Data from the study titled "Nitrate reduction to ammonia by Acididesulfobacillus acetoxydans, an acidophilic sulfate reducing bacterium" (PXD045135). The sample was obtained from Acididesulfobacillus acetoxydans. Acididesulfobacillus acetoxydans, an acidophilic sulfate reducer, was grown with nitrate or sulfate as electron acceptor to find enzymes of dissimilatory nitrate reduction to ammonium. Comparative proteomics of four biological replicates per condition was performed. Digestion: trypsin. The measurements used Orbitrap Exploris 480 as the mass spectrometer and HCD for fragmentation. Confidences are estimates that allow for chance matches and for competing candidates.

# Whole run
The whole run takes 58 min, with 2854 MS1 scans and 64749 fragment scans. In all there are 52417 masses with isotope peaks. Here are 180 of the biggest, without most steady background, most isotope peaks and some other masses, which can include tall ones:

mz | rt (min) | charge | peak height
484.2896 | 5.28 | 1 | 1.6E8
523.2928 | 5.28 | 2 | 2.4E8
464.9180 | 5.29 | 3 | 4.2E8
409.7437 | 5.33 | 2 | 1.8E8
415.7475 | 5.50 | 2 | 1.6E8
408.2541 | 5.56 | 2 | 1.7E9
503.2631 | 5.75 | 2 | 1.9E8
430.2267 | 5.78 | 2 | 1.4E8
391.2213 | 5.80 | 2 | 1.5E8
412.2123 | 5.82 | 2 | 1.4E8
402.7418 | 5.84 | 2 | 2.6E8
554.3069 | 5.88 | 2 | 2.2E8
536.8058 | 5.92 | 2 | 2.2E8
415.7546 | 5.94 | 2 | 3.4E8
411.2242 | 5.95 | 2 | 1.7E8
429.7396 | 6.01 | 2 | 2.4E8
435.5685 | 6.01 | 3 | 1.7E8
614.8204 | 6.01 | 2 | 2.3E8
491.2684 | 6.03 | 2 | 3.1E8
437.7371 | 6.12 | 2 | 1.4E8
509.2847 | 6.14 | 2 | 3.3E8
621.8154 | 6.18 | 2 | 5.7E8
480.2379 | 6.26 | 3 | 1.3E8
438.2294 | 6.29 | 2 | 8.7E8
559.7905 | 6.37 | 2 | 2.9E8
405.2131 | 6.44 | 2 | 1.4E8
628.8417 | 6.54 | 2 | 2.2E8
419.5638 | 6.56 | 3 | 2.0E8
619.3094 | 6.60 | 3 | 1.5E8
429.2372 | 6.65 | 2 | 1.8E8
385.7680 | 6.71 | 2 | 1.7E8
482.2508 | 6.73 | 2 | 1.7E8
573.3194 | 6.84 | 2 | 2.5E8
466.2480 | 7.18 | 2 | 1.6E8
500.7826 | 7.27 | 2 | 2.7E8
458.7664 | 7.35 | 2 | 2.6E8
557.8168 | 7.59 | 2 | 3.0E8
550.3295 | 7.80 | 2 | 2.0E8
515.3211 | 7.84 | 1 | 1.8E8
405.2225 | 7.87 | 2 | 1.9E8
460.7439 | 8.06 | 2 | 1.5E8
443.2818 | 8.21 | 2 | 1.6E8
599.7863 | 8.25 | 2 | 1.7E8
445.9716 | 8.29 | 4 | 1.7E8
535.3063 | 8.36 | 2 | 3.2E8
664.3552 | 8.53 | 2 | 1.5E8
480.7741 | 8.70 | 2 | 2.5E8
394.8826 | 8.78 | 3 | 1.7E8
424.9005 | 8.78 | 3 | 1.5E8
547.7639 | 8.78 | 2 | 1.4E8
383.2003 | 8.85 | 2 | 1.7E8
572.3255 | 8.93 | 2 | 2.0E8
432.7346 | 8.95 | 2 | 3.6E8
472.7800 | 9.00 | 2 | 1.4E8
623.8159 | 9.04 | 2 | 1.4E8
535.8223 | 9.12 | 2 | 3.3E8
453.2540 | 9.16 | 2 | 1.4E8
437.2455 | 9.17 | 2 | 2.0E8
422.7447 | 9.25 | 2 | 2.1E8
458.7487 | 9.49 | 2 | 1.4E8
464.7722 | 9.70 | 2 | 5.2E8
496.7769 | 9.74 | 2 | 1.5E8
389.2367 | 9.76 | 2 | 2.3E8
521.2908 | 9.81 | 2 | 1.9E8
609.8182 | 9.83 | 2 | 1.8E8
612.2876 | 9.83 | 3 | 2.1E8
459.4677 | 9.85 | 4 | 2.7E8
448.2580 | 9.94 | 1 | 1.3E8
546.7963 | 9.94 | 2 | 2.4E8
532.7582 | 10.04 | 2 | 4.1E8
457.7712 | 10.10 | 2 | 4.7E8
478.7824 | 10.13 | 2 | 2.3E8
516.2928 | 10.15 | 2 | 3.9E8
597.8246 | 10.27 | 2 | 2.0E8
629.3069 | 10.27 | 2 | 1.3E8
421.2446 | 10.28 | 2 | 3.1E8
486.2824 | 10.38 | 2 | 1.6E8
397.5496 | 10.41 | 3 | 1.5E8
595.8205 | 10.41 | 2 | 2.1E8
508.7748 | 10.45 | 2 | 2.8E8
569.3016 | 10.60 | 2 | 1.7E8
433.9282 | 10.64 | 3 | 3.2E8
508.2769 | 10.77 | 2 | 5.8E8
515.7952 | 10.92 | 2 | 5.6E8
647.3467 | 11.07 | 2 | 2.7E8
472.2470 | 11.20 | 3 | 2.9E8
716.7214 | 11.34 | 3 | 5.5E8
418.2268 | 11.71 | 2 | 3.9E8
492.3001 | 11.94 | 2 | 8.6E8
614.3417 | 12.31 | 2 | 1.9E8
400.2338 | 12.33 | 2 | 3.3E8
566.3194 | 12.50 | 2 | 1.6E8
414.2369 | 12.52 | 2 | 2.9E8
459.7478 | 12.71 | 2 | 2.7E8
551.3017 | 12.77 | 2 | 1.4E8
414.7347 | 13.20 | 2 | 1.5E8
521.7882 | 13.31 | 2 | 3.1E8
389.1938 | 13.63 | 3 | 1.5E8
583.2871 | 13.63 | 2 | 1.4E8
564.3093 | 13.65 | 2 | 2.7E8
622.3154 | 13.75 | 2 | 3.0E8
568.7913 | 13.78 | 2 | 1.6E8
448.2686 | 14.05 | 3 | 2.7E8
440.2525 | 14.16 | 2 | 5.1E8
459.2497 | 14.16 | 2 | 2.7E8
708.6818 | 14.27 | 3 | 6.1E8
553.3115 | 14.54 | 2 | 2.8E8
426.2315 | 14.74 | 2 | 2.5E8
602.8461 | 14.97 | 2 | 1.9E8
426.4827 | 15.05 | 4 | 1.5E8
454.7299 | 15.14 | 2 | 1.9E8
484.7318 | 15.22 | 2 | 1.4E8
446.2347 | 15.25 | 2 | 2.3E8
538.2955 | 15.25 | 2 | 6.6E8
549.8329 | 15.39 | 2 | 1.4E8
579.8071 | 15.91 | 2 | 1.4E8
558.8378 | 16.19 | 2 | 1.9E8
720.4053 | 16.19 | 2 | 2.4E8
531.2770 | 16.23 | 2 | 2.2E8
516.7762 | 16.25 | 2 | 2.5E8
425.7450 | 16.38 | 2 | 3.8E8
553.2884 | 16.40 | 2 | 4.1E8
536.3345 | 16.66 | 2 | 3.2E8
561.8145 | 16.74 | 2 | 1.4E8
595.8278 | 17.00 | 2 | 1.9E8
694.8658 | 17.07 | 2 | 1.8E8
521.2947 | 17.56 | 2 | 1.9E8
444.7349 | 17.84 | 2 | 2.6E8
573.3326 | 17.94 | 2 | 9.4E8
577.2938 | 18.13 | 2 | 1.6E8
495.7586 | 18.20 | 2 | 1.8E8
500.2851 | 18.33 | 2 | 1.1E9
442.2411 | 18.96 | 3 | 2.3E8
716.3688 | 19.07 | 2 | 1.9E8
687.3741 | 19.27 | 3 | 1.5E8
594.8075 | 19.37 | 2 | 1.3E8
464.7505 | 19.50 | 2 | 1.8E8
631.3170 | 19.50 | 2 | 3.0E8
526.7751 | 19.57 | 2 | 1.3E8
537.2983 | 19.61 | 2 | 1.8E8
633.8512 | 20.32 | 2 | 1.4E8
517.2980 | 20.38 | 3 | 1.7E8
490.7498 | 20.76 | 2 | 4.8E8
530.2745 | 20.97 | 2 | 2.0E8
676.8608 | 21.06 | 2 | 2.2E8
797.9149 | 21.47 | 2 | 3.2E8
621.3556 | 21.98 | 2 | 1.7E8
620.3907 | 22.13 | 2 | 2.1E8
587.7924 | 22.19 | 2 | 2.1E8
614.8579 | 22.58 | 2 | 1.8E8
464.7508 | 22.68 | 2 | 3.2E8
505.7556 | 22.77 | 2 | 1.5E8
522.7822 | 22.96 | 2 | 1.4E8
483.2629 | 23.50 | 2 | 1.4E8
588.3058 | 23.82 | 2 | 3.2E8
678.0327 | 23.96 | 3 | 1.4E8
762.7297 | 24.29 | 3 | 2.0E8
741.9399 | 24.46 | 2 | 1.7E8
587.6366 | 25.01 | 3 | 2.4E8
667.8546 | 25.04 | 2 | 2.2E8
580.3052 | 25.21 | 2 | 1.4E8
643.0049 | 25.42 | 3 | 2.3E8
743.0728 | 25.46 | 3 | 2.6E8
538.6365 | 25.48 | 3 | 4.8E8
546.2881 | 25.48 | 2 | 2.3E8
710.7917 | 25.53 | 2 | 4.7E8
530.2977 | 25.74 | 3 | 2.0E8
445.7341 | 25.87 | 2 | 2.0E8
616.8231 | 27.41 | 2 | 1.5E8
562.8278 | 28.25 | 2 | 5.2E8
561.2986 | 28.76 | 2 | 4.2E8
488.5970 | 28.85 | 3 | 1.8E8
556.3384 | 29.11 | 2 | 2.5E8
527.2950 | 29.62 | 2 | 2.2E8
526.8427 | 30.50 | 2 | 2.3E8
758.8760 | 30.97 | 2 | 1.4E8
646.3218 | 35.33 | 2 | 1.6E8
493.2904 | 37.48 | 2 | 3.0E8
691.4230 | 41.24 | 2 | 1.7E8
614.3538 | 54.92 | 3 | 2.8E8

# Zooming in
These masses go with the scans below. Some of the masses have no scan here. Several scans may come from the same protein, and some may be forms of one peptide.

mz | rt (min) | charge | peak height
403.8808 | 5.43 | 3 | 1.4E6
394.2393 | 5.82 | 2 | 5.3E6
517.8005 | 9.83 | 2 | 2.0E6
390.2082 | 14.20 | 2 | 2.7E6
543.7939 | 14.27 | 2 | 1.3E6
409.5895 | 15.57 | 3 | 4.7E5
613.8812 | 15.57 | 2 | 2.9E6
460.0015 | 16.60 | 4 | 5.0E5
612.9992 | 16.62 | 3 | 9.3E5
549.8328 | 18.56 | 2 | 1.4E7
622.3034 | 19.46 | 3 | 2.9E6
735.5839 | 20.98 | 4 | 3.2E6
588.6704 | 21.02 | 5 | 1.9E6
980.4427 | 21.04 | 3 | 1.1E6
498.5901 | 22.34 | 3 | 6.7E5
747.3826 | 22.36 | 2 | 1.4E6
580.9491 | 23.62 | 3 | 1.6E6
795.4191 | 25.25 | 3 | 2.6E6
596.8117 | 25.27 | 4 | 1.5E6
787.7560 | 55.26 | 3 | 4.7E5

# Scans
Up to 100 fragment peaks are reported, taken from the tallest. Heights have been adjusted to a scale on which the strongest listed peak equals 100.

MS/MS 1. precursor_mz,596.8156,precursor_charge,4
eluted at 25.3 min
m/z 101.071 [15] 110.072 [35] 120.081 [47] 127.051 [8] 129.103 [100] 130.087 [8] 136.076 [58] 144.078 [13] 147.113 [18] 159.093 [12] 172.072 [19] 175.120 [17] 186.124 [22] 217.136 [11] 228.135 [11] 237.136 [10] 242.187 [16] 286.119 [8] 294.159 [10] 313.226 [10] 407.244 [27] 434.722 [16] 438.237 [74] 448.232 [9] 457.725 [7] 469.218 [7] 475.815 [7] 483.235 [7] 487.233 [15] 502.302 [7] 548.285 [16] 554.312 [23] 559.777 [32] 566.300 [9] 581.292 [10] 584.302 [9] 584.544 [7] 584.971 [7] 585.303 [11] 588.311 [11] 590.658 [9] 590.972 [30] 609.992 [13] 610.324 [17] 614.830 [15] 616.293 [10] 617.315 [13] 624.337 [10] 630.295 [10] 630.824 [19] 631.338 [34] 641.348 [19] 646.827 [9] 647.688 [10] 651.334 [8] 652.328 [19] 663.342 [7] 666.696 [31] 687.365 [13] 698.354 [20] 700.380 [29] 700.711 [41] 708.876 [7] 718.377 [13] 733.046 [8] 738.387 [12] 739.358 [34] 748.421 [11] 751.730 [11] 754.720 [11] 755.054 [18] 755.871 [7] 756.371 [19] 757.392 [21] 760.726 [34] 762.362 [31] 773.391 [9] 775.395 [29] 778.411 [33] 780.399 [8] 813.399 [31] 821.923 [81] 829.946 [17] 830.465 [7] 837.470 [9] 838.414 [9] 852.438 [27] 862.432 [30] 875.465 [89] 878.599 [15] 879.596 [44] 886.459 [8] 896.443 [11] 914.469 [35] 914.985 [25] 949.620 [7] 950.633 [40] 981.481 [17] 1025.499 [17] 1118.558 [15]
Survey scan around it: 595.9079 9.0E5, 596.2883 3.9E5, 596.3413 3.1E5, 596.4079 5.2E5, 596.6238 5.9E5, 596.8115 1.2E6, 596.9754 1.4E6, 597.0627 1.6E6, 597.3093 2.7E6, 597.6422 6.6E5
Candidate: NGNTGIGKPEGLKHELSGFWSR
How sure: confident, 99%
Fragment matches: y14^2 (821.92) | F immonium (120.08) | y19^3+i (700.71) | y16^2 (914.47) | H immonium (110.07) | y6 (739.36) | y9^2 (559.78) | y14-NH3^2 (813.40) | y18^3 (666.70) | y15^3 (590.97) | y19^3 (700.38) | y7 (852.44) | y21^3 (757.39) | y5 (652.33) | b2 (172.07) | y8 (981.48) | y1 (175.12) | b11 (1025.50) | y16^3+i (610.32) | y14^3 (548.29) | y9 (1118.56) | y16^3 (609.99) | a2 (144.08) | W immonium (159.09) | y20^3 (738.39) | internal GIG (228.14) | y17^3 (647.69) | y3 (448.23) | y13^2 (773.39) | b18-H2O^2 (886.46) | b3 (286.12) | y12^2 (708.88)
Another precursor seems to contribute: HVYSFQYSGTDDLVR, charge 3, m/z 596.29; its peaks: b2 (237.14) | b4 (487.23) | y4 (502.30) | y6 (718.38) | b6 (762.36) | y7 (775.40) | y8 (862.43)

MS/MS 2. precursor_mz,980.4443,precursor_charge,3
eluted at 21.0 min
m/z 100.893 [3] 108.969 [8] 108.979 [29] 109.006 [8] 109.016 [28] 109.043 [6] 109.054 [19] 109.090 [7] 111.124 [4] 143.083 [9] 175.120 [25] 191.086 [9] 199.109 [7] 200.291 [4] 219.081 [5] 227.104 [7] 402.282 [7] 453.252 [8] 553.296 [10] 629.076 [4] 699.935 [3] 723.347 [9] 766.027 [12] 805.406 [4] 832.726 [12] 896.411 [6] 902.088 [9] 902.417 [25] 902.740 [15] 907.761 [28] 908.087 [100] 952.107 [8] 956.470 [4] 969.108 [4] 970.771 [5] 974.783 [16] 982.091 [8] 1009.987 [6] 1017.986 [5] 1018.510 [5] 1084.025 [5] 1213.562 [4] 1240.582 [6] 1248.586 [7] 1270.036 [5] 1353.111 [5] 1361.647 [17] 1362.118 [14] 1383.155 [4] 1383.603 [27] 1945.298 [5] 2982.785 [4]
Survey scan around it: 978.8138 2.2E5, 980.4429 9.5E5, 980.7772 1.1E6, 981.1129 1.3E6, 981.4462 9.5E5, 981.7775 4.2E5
Candidate: SMPEAEEMPEAERMSEAERMSEVKR
How sure: fairly confident, 90%
Fragment matches: y1 (175.12) | y9^2 (553.30) | a2 (191.09) | y7^2 (453.25) | y3 (402.28) | y15-NH3^2 (896.41) | y17^2 (1017.99) | b2 (219.08)

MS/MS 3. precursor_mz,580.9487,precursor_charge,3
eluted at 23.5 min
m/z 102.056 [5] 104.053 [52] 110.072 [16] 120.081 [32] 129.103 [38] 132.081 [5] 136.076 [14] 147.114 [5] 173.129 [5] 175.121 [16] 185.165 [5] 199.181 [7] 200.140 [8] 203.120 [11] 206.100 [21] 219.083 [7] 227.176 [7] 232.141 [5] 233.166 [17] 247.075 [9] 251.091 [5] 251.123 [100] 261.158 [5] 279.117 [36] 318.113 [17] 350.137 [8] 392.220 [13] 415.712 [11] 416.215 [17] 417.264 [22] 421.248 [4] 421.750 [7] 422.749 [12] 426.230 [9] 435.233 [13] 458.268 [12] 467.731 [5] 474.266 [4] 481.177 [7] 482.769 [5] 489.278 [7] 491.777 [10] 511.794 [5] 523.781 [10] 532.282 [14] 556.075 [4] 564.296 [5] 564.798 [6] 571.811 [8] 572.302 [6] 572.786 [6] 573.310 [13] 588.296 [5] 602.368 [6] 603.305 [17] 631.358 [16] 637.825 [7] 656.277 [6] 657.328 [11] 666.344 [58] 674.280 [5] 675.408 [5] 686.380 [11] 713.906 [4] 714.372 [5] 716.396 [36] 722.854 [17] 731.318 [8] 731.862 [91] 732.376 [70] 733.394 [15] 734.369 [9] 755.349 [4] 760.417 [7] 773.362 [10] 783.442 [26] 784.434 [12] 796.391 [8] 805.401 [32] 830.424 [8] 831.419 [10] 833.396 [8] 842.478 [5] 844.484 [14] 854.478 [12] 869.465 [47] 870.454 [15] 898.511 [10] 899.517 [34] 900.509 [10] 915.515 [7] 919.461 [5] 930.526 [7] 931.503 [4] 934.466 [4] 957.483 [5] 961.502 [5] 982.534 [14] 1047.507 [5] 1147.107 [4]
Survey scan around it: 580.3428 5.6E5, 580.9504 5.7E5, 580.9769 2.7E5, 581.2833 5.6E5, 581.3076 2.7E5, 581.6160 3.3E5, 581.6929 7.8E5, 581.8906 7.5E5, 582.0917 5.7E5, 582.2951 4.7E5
Candidate: MFMGEYLHTVDGKGR
How sure: confident, 99%
Fragment matches: a2 (251.12) | y13^2 (731.86) | y12^2 (666.34) | M immonium (104.05) | y8 (869.47) | b2 (279.12) | F immonium (120.08) | y14^2 (805.40) | y4 (417.26) | y13-H2O^2 (722.85) | internal MGE (318.11) | y1 (175.12) | H immonium (110.07) | y6 (631.36) | y5 (532.28) | Y immonium (136.08) | y9 (982.53) | y10^2 (573.31) | y8^2 (435.23) | y12-H2O^2 (657.33) | y9^2 (491.78) | y8-H2O^2 (426.23) | y14-H2O^2 (796.39) | internal GEY (350.14) | y11^2 (637.83) | internal MGEY (481.18) | y10-NH3^2 (564.80) | y10-H2O^2 (564.30) | y2 (232.14) | E immonium (102.06) | y9-H2O^2 (482.77) | b13^2 (755.35)

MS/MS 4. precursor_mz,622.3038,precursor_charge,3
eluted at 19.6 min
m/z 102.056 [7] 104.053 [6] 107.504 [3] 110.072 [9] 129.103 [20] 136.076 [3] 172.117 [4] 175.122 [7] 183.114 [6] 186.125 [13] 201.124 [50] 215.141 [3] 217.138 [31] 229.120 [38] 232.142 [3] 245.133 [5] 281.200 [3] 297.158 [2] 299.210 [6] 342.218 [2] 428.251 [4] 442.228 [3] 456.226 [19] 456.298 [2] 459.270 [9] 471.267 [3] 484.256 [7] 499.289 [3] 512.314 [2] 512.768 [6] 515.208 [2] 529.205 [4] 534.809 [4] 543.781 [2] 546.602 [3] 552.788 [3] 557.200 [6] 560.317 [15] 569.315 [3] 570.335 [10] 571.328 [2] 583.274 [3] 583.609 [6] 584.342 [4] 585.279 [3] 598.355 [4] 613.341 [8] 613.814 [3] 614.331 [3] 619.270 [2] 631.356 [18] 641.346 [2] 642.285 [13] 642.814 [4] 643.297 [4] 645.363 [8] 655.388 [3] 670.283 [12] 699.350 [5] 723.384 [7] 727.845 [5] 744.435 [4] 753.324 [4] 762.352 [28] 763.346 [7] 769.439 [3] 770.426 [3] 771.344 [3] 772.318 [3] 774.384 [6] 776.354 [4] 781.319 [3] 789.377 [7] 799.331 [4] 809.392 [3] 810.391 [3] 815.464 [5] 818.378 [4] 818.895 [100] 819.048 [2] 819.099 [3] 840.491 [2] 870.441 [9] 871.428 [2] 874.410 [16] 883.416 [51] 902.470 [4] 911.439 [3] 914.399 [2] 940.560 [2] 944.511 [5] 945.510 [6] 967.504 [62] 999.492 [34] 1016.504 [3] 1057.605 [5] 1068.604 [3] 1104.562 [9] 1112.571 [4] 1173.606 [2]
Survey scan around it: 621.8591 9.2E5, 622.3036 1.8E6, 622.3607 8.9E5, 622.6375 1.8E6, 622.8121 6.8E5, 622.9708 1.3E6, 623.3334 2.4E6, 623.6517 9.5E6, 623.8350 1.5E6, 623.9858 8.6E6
Candidate: unassigned

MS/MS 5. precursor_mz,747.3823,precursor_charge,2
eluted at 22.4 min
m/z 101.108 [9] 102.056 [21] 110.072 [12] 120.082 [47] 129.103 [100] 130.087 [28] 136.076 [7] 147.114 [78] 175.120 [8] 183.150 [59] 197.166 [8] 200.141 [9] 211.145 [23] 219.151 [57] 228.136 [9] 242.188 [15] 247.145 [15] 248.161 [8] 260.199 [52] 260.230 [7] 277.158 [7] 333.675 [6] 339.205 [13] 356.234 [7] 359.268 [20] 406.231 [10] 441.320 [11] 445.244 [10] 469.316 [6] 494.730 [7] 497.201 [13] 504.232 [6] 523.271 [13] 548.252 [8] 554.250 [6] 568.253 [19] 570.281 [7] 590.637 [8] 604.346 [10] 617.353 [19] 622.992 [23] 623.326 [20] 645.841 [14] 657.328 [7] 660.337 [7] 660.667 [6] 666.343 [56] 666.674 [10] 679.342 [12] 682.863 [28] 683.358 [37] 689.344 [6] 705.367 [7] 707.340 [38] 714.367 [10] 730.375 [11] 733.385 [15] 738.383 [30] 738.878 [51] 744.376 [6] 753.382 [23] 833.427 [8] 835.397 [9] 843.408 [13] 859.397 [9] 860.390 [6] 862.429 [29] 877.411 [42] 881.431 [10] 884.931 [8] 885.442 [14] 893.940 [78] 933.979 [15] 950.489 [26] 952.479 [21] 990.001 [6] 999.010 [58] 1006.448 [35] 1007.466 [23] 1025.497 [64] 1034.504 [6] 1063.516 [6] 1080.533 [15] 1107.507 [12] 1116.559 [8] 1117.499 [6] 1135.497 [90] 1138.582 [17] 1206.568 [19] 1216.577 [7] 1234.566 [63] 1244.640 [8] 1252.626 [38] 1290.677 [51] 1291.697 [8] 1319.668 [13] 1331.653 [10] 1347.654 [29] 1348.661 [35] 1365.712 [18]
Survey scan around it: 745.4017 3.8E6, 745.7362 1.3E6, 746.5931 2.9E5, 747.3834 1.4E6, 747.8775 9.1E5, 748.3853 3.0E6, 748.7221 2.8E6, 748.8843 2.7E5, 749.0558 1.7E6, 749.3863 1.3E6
Candidate: EFRDLTDEEVLK
How sure: confident, 99%
Fragment matches: y1-H2O (129.10) | b9 (1135.50) | y1 (147.11) | b10 (1234.57) | y2 (260.20) | p-H2O^2+i (738.88) | F immonium (120.08) | b7 (877.41) | b11+i (1348.66) | b8 (1006.45) | p-H2O^2 (738.38) | b11 (1347.65) | y11^2 (682.86) | y1-NH3 (130.09) | a1 (102.06) | y3 (359.27) | b9^2 (568.25) | a10 (1206.57) | y5 (617.35) | a9 (1107.51) | y6-H2O (714.37) | K immonium (101.11) | b7-H2O (859.40) | b4 (548.25) | y7 (833.43) | b8-H2O^2 (494.73) | b7-NH3 (860.39) | b6-H2O (744.38)
Another precursor seems to contribute: KLNIYEETLGSAR, charge 2, m/z 747.41; its peaks: y1 (175.12) | b2 (242.19) | b3 (356.23) | b4 (469.32) | y6 (604.35) | y7 (733.39) | y8 (862.43) | y9 (1025.50) | y10 (1138.58) | y11 (1252.63) | y12 (1365.71)

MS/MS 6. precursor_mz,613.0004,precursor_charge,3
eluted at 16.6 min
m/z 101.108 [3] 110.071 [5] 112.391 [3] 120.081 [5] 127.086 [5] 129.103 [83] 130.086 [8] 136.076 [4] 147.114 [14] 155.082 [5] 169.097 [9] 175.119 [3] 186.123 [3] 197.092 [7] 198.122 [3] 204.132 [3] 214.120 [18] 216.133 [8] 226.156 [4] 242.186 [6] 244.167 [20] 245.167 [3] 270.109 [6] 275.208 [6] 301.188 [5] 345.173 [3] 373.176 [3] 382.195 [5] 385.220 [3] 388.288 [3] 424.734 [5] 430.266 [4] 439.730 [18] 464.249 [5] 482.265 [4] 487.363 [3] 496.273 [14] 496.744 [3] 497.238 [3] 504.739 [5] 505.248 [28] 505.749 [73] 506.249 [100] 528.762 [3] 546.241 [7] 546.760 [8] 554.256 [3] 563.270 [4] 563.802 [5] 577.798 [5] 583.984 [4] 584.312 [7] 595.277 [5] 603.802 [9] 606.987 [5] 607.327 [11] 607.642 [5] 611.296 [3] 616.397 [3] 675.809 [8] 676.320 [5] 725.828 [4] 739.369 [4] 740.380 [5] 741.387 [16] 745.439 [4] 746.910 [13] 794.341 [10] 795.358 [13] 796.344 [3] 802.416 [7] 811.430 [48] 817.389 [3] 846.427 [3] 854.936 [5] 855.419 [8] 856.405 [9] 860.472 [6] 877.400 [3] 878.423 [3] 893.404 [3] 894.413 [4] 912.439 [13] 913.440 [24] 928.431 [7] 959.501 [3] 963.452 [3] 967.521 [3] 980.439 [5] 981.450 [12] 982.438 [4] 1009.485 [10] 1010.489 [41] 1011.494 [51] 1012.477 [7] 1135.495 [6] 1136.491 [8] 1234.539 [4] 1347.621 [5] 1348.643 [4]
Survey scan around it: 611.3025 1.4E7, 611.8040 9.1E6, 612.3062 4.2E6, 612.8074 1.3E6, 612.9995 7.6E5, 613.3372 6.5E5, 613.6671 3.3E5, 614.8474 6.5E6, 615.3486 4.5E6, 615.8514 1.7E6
Candidate: SKEFRDLTDEEVLKK
How sure: confident, 99%
Fragment matches: y1-H2O (129.10) | y13^2 (811.43) | y1 (147.11) | y12^2 (746.91) | p-NH3^3 (607.33) | b2 (216.13) | y1-NH3 (130.09) | b11^2 (675.81) | b9^2 (546.76) | y13-H2O^2 (802.42) | y2 (275.21) | y7 (860.47) | b6^2 (382.20) | F immonium (120.08) | p-H2O^3 (606.99) | y14^3 (583.98) | y6 (745.44) | K immonium (101.11) | y4 (487.36) | y5 (616.40) | b10^2 (611.30) | b2-H2O (198.12) | b3 (345.17) | y3 (388.29) | b8-H2O (959.50)

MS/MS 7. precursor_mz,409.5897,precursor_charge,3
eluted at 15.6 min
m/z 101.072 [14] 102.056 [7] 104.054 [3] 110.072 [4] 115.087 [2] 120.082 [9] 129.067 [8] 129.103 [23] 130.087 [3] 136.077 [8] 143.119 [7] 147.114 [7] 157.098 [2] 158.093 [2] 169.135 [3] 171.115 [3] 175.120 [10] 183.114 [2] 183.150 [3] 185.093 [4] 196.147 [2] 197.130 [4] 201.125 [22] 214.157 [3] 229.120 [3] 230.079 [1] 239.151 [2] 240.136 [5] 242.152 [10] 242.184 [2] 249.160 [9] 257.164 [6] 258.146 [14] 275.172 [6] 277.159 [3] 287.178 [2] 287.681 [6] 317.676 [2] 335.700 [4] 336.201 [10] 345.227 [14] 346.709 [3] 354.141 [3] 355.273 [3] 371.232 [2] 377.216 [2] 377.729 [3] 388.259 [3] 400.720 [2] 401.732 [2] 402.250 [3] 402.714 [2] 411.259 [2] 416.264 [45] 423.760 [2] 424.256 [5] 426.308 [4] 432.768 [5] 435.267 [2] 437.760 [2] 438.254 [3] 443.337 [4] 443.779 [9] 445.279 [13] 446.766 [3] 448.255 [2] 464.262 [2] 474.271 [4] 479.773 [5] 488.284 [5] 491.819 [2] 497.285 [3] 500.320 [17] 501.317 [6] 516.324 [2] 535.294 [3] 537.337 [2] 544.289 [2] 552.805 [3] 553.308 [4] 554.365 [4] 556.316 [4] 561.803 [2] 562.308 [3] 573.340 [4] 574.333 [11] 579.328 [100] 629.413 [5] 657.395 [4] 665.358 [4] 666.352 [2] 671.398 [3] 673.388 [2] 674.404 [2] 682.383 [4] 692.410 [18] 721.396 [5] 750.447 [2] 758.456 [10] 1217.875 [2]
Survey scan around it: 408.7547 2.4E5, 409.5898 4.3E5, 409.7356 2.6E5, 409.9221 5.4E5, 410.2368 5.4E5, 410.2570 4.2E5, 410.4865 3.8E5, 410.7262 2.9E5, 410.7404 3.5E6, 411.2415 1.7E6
Candidate: KLIAQVEGLQK
How sure: fairly confident, 90%
Fragment matches: y1-H2O (129.10) | Q immonium (101.07) | y2-NH3 (258.15) | y4 (445.28) | y1 (147.11) | E immonium (102.06) | y2 (275.17) | b4 (426.31) | b5 (554.37) | y5-H2O (556.32) | b3 (355.27) | y3 (388.26) | b3-H2O^2 (169.14) | y1-NH3 (130.09) | b2 (242.18) | y6 (673.39) | y3-NH3 (371.23) | b5-NH3 (537.34)

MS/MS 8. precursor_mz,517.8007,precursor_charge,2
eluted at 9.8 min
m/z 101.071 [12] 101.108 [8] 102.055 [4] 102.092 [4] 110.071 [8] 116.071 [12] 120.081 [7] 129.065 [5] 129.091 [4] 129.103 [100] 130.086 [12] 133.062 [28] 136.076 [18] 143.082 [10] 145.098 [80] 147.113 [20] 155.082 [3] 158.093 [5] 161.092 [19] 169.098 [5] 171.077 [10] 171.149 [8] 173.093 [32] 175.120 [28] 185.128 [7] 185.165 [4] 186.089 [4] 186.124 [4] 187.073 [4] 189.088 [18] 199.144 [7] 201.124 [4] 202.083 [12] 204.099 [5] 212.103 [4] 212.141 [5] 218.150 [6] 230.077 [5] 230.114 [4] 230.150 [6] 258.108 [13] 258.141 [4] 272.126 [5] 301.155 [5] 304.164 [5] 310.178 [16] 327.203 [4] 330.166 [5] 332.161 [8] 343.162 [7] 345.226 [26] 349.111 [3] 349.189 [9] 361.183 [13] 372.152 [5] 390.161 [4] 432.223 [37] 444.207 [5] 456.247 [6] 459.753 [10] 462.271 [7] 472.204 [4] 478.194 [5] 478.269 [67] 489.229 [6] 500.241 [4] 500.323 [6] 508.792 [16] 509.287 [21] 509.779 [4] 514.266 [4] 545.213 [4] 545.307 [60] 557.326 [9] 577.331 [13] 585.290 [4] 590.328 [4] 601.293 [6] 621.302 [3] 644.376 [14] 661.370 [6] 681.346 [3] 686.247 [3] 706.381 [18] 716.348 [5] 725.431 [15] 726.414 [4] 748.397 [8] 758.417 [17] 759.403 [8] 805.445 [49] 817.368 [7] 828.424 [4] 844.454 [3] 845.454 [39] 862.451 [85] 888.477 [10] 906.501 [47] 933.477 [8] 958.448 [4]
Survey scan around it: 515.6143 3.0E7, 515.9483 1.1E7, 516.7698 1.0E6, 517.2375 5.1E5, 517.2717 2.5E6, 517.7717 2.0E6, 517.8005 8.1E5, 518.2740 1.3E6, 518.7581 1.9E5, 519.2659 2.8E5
Candidate: KTVEVPAYK
How sure: confident, 99%
Fragment matches: y1-H2O (129.10) | y4 (478.27) | y7 (805.45) | y8 (906.50) | p-NH3^2 (509.29) | y1 (147.11) | Y immonium (136.08) | y6 (706.38) | p-H2O^2 (508.79) | y2 (310.18) | b7 (725.43) | y5 (577.33) | y1-NH3 (130.09) | b8 (888.48) | b5 (557.33) | a1 (101.11) | internal PAY (332.16) | b2 (230.15) | b2-H2O (212.14) | internal TVE (330.17) | E immonium (102.06)
Another precursor seems to contribute: STSNVLAGER, charge 2, m/z 517.27; its peaks: y1 (175.12) | b2 (189.09) | y2 (304.16) | y3 (361.18) | b4 (390.16) | y4 (432.22) | b5 (489.23) | y5 (545.31) | y6 (644.38) | y7 (758.42) | y8 (845.45)

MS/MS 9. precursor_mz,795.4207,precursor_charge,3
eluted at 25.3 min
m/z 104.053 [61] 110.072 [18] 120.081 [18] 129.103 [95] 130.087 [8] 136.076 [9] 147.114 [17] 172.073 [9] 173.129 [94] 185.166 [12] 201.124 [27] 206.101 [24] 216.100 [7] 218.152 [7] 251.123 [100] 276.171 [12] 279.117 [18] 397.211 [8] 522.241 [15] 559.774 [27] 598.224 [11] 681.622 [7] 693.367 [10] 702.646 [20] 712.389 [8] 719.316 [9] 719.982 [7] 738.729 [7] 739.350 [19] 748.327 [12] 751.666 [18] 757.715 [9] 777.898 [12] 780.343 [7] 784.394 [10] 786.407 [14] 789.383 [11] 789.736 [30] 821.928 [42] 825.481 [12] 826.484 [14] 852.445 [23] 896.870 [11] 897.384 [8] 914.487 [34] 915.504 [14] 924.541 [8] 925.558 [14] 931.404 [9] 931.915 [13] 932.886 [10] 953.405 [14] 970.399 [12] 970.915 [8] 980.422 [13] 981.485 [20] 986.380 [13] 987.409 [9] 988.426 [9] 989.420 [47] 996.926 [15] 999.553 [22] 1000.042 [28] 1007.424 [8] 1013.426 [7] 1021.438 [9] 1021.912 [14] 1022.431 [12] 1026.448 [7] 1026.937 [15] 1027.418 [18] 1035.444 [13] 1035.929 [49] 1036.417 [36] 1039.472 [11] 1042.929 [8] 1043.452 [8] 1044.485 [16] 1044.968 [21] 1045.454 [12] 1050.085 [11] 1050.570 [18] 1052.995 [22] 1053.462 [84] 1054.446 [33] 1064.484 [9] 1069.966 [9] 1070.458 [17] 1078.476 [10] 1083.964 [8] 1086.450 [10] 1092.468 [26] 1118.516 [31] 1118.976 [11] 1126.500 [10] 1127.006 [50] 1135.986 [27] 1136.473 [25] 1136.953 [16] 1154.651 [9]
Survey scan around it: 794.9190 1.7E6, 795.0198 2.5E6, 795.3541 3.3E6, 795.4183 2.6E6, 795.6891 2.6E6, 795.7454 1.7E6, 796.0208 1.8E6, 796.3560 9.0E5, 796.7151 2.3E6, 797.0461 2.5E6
The same neutral mass as scan 1, at another charge and at about the same time. The peaks in common include scan 1's b2, y6, y7, y8, y9^2, y14^2 and y16^2.
Candidate: NGNTGIGKPEGLKHELSGFWSR
How sure: fairly confident, 90%
Fragment matches: y14^2 (821.93) | y16^2 (914.49) | p-NH3^3 (789.74) | y9^2 (559.77) | y7 (852.45) | y18^2 (999.55) | y8 (981.49) | y6 (739.35) | F immonium (120.08) | H immonium (110.07) | b14-H2O^2 (693.37) | b2 (172.07)
Another precursor seems to contribute: YGTNTQVLTTLSYK, charge 2, m/z 794.92; its peaks: y1 (147.11) | y3 (397.21) | y6 (712.39) | y7 (825.48) | y8 (924.54)

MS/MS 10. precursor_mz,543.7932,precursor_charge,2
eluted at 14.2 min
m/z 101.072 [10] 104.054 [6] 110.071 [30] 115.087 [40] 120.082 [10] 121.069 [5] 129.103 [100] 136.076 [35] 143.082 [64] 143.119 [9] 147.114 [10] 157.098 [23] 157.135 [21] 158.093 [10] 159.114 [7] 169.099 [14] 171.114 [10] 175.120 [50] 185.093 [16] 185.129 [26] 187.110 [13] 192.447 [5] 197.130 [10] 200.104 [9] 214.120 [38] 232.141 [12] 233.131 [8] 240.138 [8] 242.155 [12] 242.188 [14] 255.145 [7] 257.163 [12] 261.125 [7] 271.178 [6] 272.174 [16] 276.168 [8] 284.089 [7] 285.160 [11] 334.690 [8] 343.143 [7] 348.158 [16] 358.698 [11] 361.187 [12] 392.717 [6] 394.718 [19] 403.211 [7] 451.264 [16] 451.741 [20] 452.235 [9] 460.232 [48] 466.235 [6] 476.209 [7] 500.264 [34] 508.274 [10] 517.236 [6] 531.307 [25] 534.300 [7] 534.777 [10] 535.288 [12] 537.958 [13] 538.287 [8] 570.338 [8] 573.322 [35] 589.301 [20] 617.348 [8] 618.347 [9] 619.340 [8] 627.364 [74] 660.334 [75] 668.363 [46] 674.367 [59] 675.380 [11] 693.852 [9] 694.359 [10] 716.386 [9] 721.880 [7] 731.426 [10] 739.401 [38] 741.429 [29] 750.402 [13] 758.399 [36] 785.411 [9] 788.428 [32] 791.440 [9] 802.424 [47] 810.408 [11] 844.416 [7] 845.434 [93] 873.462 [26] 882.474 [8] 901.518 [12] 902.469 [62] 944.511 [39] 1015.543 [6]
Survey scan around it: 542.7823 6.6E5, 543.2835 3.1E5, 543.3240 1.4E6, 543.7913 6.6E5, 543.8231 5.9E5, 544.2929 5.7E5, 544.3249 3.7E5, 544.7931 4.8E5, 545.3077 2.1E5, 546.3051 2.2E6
Candidate: AAAAQTLGMPR
How sure: confident, 99%
Fragment matches: b2 (143.08) | y6 (674.37) | y1 (175.12) | y4 (460.23) | y7 (802.42) | a2 (115.09) | y9 (944.51) | b3 (214.12) | y5 (573.32) | y8 (873.46) | y2 (272.17) | p-NH3^2 (535.29) | a4 (257.16) | b4 (285.16) | y10^2 (508.27) | p-H2O^2 (534.78) | y1-NH3 (158.09) | Q immonium (101.07) | y7-NH3 (785.41) | y3 (403.21) | y2-NH3 (255.15) | y10 (1015.54) | M immonium (104.05) | y7-H2O^2 (392.72)
Another precursor seems to contribute: LALKAIDEGR, charge 2, m/z 543.32; its peaks: b2 (185.13) | y2 (232.14) | y3 (361.19) | y4 (476.21) | y5 (589.30) | y6 (660.33) | y7 (788.43) | y8 (901.52)

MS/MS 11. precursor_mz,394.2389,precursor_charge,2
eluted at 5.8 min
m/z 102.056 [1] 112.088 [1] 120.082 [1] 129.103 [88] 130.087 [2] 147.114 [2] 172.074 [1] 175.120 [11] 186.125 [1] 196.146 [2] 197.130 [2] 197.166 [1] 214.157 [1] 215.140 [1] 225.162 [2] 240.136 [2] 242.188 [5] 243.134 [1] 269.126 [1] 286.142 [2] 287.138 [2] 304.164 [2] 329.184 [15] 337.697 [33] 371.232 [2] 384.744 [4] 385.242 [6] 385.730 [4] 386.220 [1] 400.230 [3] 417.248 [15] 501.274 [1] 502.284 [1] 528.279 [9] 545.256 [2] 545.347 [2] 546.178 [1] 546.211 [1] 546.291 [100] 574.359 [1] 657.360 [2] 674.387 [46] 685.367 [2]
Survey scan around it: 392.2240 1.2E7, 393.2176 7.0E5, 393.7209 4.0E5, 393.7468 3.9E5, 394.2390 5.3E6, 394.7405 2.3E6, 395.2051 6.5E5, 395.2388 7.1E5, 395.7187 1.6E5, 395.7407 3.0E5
Candidate: not identified

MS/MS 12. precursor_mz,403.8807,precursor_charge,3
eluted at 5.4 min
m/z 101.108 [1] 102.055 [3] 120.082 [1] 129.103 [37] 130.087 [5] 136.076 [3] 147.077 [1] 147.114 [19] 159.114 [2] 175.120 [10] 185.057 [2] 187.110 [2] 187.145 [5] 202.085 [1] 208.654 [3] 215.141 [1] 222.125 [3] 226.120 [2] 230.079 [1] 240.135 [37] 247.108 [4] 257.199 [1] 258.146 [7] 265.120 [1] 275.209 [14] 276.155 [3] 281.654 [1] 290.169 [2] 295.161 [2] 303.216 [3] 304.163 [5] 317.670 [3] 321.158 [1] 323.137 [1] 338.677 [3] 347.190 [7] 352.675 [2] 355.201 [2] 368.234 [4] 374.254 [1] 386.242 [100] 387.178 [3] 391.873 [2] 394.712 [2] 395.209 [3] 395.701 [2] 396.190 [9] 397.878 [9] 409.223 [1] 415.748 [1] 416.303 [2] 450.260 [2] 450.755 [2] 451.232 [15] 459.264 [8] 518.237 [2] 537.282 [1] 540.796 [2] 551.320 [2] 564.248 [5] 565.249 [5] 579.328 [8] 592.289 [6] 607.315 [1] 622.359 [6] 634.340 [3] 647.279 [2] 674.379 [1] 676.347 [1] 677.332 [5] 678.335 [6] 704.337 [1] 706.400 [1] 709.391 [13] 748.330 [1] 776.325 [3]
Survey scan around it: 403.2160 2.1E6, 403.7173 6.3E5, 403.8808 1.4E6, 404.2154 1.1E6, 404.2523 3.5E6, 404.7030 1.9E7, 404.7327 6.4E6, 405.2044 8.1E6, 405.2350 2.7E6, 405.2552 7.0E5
Candidate: EYSREEIKR
How sure: fairly confident, 90%
Fragment matches: y1 (175.12) | p-H2O^3 (397.88) | y7^2 (459.26) | a1 (102.06) | y2 (303.22) | Y immonium (136.08) | y3^2 (208.65) | b6-H2O (776.33) | y8^2 (540.80) | b5-H2O (647.28) | y3 (416.30) | b4-H2O (518.24) | y7-NH3^2 (450.76) | y7-H2O^2 (450.26) | a2 (265.12) | y6^2 (415.75) | K immonium (101.11)

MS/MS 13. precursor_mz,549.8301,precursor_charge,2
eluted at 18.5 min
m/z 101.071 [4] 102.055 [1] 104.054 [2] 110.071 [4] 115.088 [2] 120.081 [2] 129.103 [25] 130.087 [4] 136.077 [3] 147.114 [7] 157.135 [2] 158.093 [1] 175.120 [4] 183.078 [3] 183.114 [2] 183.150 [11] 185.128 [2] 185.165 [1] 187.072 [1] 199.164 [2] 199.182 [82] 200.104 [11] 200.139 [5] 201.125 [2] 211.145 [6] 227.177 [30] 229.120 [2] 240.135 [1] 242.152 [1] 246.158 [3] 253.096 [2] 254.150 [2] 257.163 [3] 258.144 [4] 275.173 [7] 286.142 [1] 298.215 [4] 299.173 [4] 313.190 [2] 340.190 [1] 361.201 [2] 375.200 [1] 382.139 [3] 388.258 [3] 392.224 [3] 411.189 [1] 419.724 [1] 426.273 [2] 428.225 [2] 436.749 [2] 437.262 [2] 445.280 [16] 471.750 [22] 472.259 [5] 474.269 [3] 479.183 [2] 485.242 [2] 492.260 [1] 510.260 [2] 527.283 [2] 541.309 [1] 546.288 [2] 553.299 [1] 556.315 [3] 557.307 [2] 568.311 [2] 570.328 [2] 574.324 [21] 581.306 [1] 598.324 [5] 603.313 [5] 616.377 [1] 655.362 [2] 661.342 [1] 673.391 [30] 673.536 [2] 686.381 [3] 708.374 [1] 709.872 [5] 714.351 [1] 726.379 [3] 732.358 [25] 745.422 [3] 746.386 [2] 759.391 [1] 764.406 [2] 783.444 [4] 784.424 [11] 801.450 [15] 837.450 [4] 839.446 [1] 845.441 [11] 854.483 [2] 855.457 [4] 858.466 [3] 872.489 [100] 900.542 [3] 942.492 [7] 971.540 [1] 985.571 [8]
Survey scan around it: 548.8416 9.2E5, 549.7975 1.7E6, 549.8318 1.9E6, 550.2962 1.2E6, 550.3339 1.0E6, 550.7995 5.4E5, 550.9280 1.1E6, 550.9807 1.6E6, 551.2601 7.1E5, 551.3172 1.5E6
Against scan 7, the neutral mass is about 128.10 Da lighter. Shared peaks include that scan's y1, y2, y3, y4 and y6. Moved by the same mass: that scan's b3 to 227.18 (b2 here), b4 to 298.22 (b3 here), b5 to 426.27 (b4 here).
Candidate: LIAQVEGLQK
How sure: confident, 99%
Fragment matches: y8 (872.49) | a2 (199.18) | y6 (673.39) | b2 (227.18) | y1-H2O (129.10) | y5 (574.32) | y4 (445.28) | y7 (801.45) | y7-NH3 (784.42) | internal AQ (200.10) | y9 (985.57) | y2 (275.17) | y1 (147.11) | b3 (298.22) | Q immonium (101.07) | internal AQV (299.17) | y2-NH3 (258.14) | y8-NH3 (855.46) | y7-H2O (783.44) | y1-NH3 (130.09) | y7-H2O^2 (392.22) | y5-H2O (556.32) | y2-H2O (257.16) | y3 (388.26) | y8^2 (436.75) | internal IAQ (313.19) | internal IA-CO (157.14) | internal VE (229.12) | b4 (426.27) | internal VE-CO (201.13) | internal IA (185.13) | y8-H2O (854.48) | internal LQ (242.15) | E immonium (102.06) | internal VEG (286.14) | internal EG (187.07)
Another precursor seems to contribute: GVPLEEVEAR, charge 2, m/z 549.80; its peaks: y1 (175.12) | y2 (246.16) | b3 (254.15) | y3 (375.20) | y4 (474.27) | y5 (603.31) | y6 (732.36) | y7 (845.44) | y8 (942.49)

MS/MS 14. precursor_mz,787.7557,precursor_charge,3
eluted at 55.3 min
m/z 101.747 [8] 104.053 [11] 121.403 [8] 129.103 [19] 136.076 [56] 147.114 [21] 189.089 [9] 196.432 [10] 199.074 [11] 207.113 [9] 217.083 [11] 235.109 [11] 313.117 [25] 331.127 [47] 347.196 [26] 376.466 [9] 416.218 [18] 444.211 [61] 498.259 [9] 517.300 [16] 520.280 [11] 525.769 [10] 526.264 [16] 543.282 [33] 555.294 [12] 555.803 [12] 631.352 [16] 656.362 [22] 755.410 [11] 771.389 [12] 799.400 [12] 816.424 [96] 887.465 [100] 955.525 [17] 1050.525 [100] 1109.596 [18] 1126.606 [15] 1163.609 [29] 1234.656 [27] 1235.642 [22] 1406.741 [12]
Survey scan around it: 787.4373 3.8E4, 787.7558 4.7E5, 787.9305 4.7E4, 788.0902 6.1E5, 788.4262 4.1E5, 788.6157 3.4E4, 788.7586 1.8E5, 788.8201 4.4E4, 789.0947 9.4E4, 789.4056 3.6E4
Candidate: DTNLVLDLATAALYAGQNGLAEK
How sure: confident, 99%
Fragment matches: y10 (1050.53) | y9 (887.47) | y8 (816.42) | b4 (444.21) | Y immonium (136.08) | b3 (331.13) | b5 (543.28) | y11 (1163.61) | y12 (1234.66) | y3 (347.20) | b3-H2O (313.12) | b6 (656.36) | y1 (147.11) | y1-H2O (129.10) | b11-H2O (1109.60) | a4 (416.22) | b9 (955.53) | y6 (631.35) | y5 (517.30) | b5-NH3 (526.26) | y8-NH3 (799.40) | y14 (1406.74) | b7 (771.39) | b2-H2O (199.07) | b2 (217.08) | internal YA (235.11) | y10^2 (525.77) | a2 (189.09) | internal YA-CO (207.11)

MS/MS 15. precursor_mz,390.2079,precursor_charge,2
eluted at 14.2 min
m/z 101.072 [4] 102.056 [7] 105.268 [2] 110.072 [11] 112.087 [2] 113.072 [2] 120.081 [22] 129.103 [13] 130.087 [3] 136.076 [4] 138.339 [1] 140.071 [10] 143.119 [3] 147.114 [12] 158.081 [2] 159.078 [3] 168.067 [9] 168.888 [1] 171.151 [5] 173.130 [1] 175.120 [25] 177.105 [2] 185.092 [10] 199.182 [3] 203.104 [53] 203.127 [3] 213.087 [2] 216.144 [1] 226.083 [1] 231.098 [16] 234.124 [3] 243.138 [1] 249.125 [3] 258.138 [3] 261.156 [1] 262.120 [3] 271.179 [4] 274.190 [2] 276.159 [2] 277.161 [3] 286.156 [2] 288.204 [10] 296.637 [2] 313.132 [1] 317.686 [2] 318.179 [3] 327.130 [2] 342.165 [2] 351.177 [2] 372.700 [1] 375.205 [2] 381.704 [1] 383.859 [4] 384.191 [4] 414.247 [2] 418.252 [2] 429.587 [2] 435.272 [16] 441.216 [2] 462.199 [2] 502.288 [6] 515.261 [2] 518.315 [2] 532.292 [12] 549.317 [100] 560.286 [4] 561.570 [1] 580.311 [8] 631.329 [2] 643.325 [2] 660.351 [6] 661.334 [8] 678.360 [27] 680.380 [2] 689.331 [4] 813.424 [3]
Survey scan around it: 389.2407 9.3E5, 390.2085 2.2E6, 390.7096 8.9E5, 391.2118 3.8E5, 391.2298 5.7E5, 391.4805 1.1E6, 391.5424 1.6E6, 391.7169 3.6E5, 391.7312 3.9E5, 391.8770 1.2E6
Candidate: unknown

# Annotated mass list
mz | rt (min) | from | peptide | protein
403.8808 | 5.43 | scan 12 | EYSREEIKR | 2Fe-2S ferredoxin-type iron-sulfur binding domain protein (A0A8S0Y0B7)
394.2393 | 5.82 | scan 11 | unlabelled | -
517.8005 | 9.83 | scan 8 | KTVEVPAYK | DUF881 domain-containing protein (A0A8S0WE76)
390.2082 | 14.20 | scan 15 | unlabelled | -
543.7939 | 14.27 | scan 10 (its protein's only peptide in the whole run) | AAAAQTLGMPR | Acetoacetate metabolism regulatory protein AtoC (A0A8S0VVX2) (rests on one peptide)
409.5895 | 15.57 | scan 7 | KLIAQVEGLQK | TPR repeat region circular profile (A0A8S0WL19)
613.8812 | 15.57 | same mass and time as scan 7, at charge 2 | KLIAQVEGLQK | TPR repeat region circular profile (A0A8S0WL19)
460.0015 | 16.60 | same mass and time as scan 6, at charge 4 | SKEFRDLTDEEVLKK | rpmC
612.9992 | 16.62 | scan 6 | SKEFRDLTDEEVLKK | rpmC
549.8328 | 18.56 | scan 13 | LIAQVEGLQK | TPR repeat region circular profile (A0A8S0WL19)
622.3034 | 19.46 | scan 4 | unlabelled | -
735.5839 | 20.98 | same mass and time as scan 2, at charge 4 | SMPEAEEMPEAERMSEAERMSEVKR | 2Fe-2S ferredoxin-type iron-sulfur binding domain protein (A0A8S0Y0B7)
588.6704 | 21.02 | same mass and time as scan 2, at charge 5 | SMPEAEEMPEAERMSEAERMSEVKR | 2Fe-2S ferredoxin-type iron-sulfur binding domain protein (A0A8S0Y0B7)
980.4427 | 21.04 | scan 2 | SMPEAEEMPEAERMSEAERMSEVKR | 2Fe-2S ferredoxin-type iron-sulfur binding domain protein (A0A8S0Y0B7)
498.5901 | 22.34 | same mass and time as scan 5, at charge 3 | EFRDLTDEEVLK | rpmC
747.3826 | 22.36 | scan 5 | EFRDLTDEEVLK | rpmC
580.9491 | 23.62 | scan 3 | MFMGEYLHTVDGKGR | mraZ
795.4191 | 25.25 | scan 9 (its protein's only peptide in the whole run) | NGNTGIGKPEGLKHELSGFWSR | Endoribonuclease YoeB (A0A8S0X4P7) (rests on one peptide)
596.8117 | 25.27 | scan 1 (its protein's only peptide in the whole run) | NGNTGIGKPEGLKHELSGFWSR | Endoribonuclease YoeB (A0A8S0X4P7) (rests on one peptide)
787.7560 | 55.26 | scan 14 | DTNLVLDLATAALYAGQNGLAEK | TPR repeat region circular profile (A0A8S0WL19)

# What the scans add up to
- Scans 2 and 12: 2 peptides of 2Fe-2S ferredoxin-type iron-sulfur binding domain protein (DEACI_0299, A0A8S0Y0B7). These scans cover residues 6-30 and 160-168 of its 210 residues.
- Scans 5 and 6: 2 peptides of Large ribosomal subunit protein uL29 (rpmC, A0A8S0W6U4). These scans cover residues 3-17 of its 67 residues.
- Scans 7, 13 and 14: 3 peptides of TPR repeat region circular profile (DEACI_0401, A0A8S0WL19). These scans cover residues 124-146 and 201-211 of its 214 residues.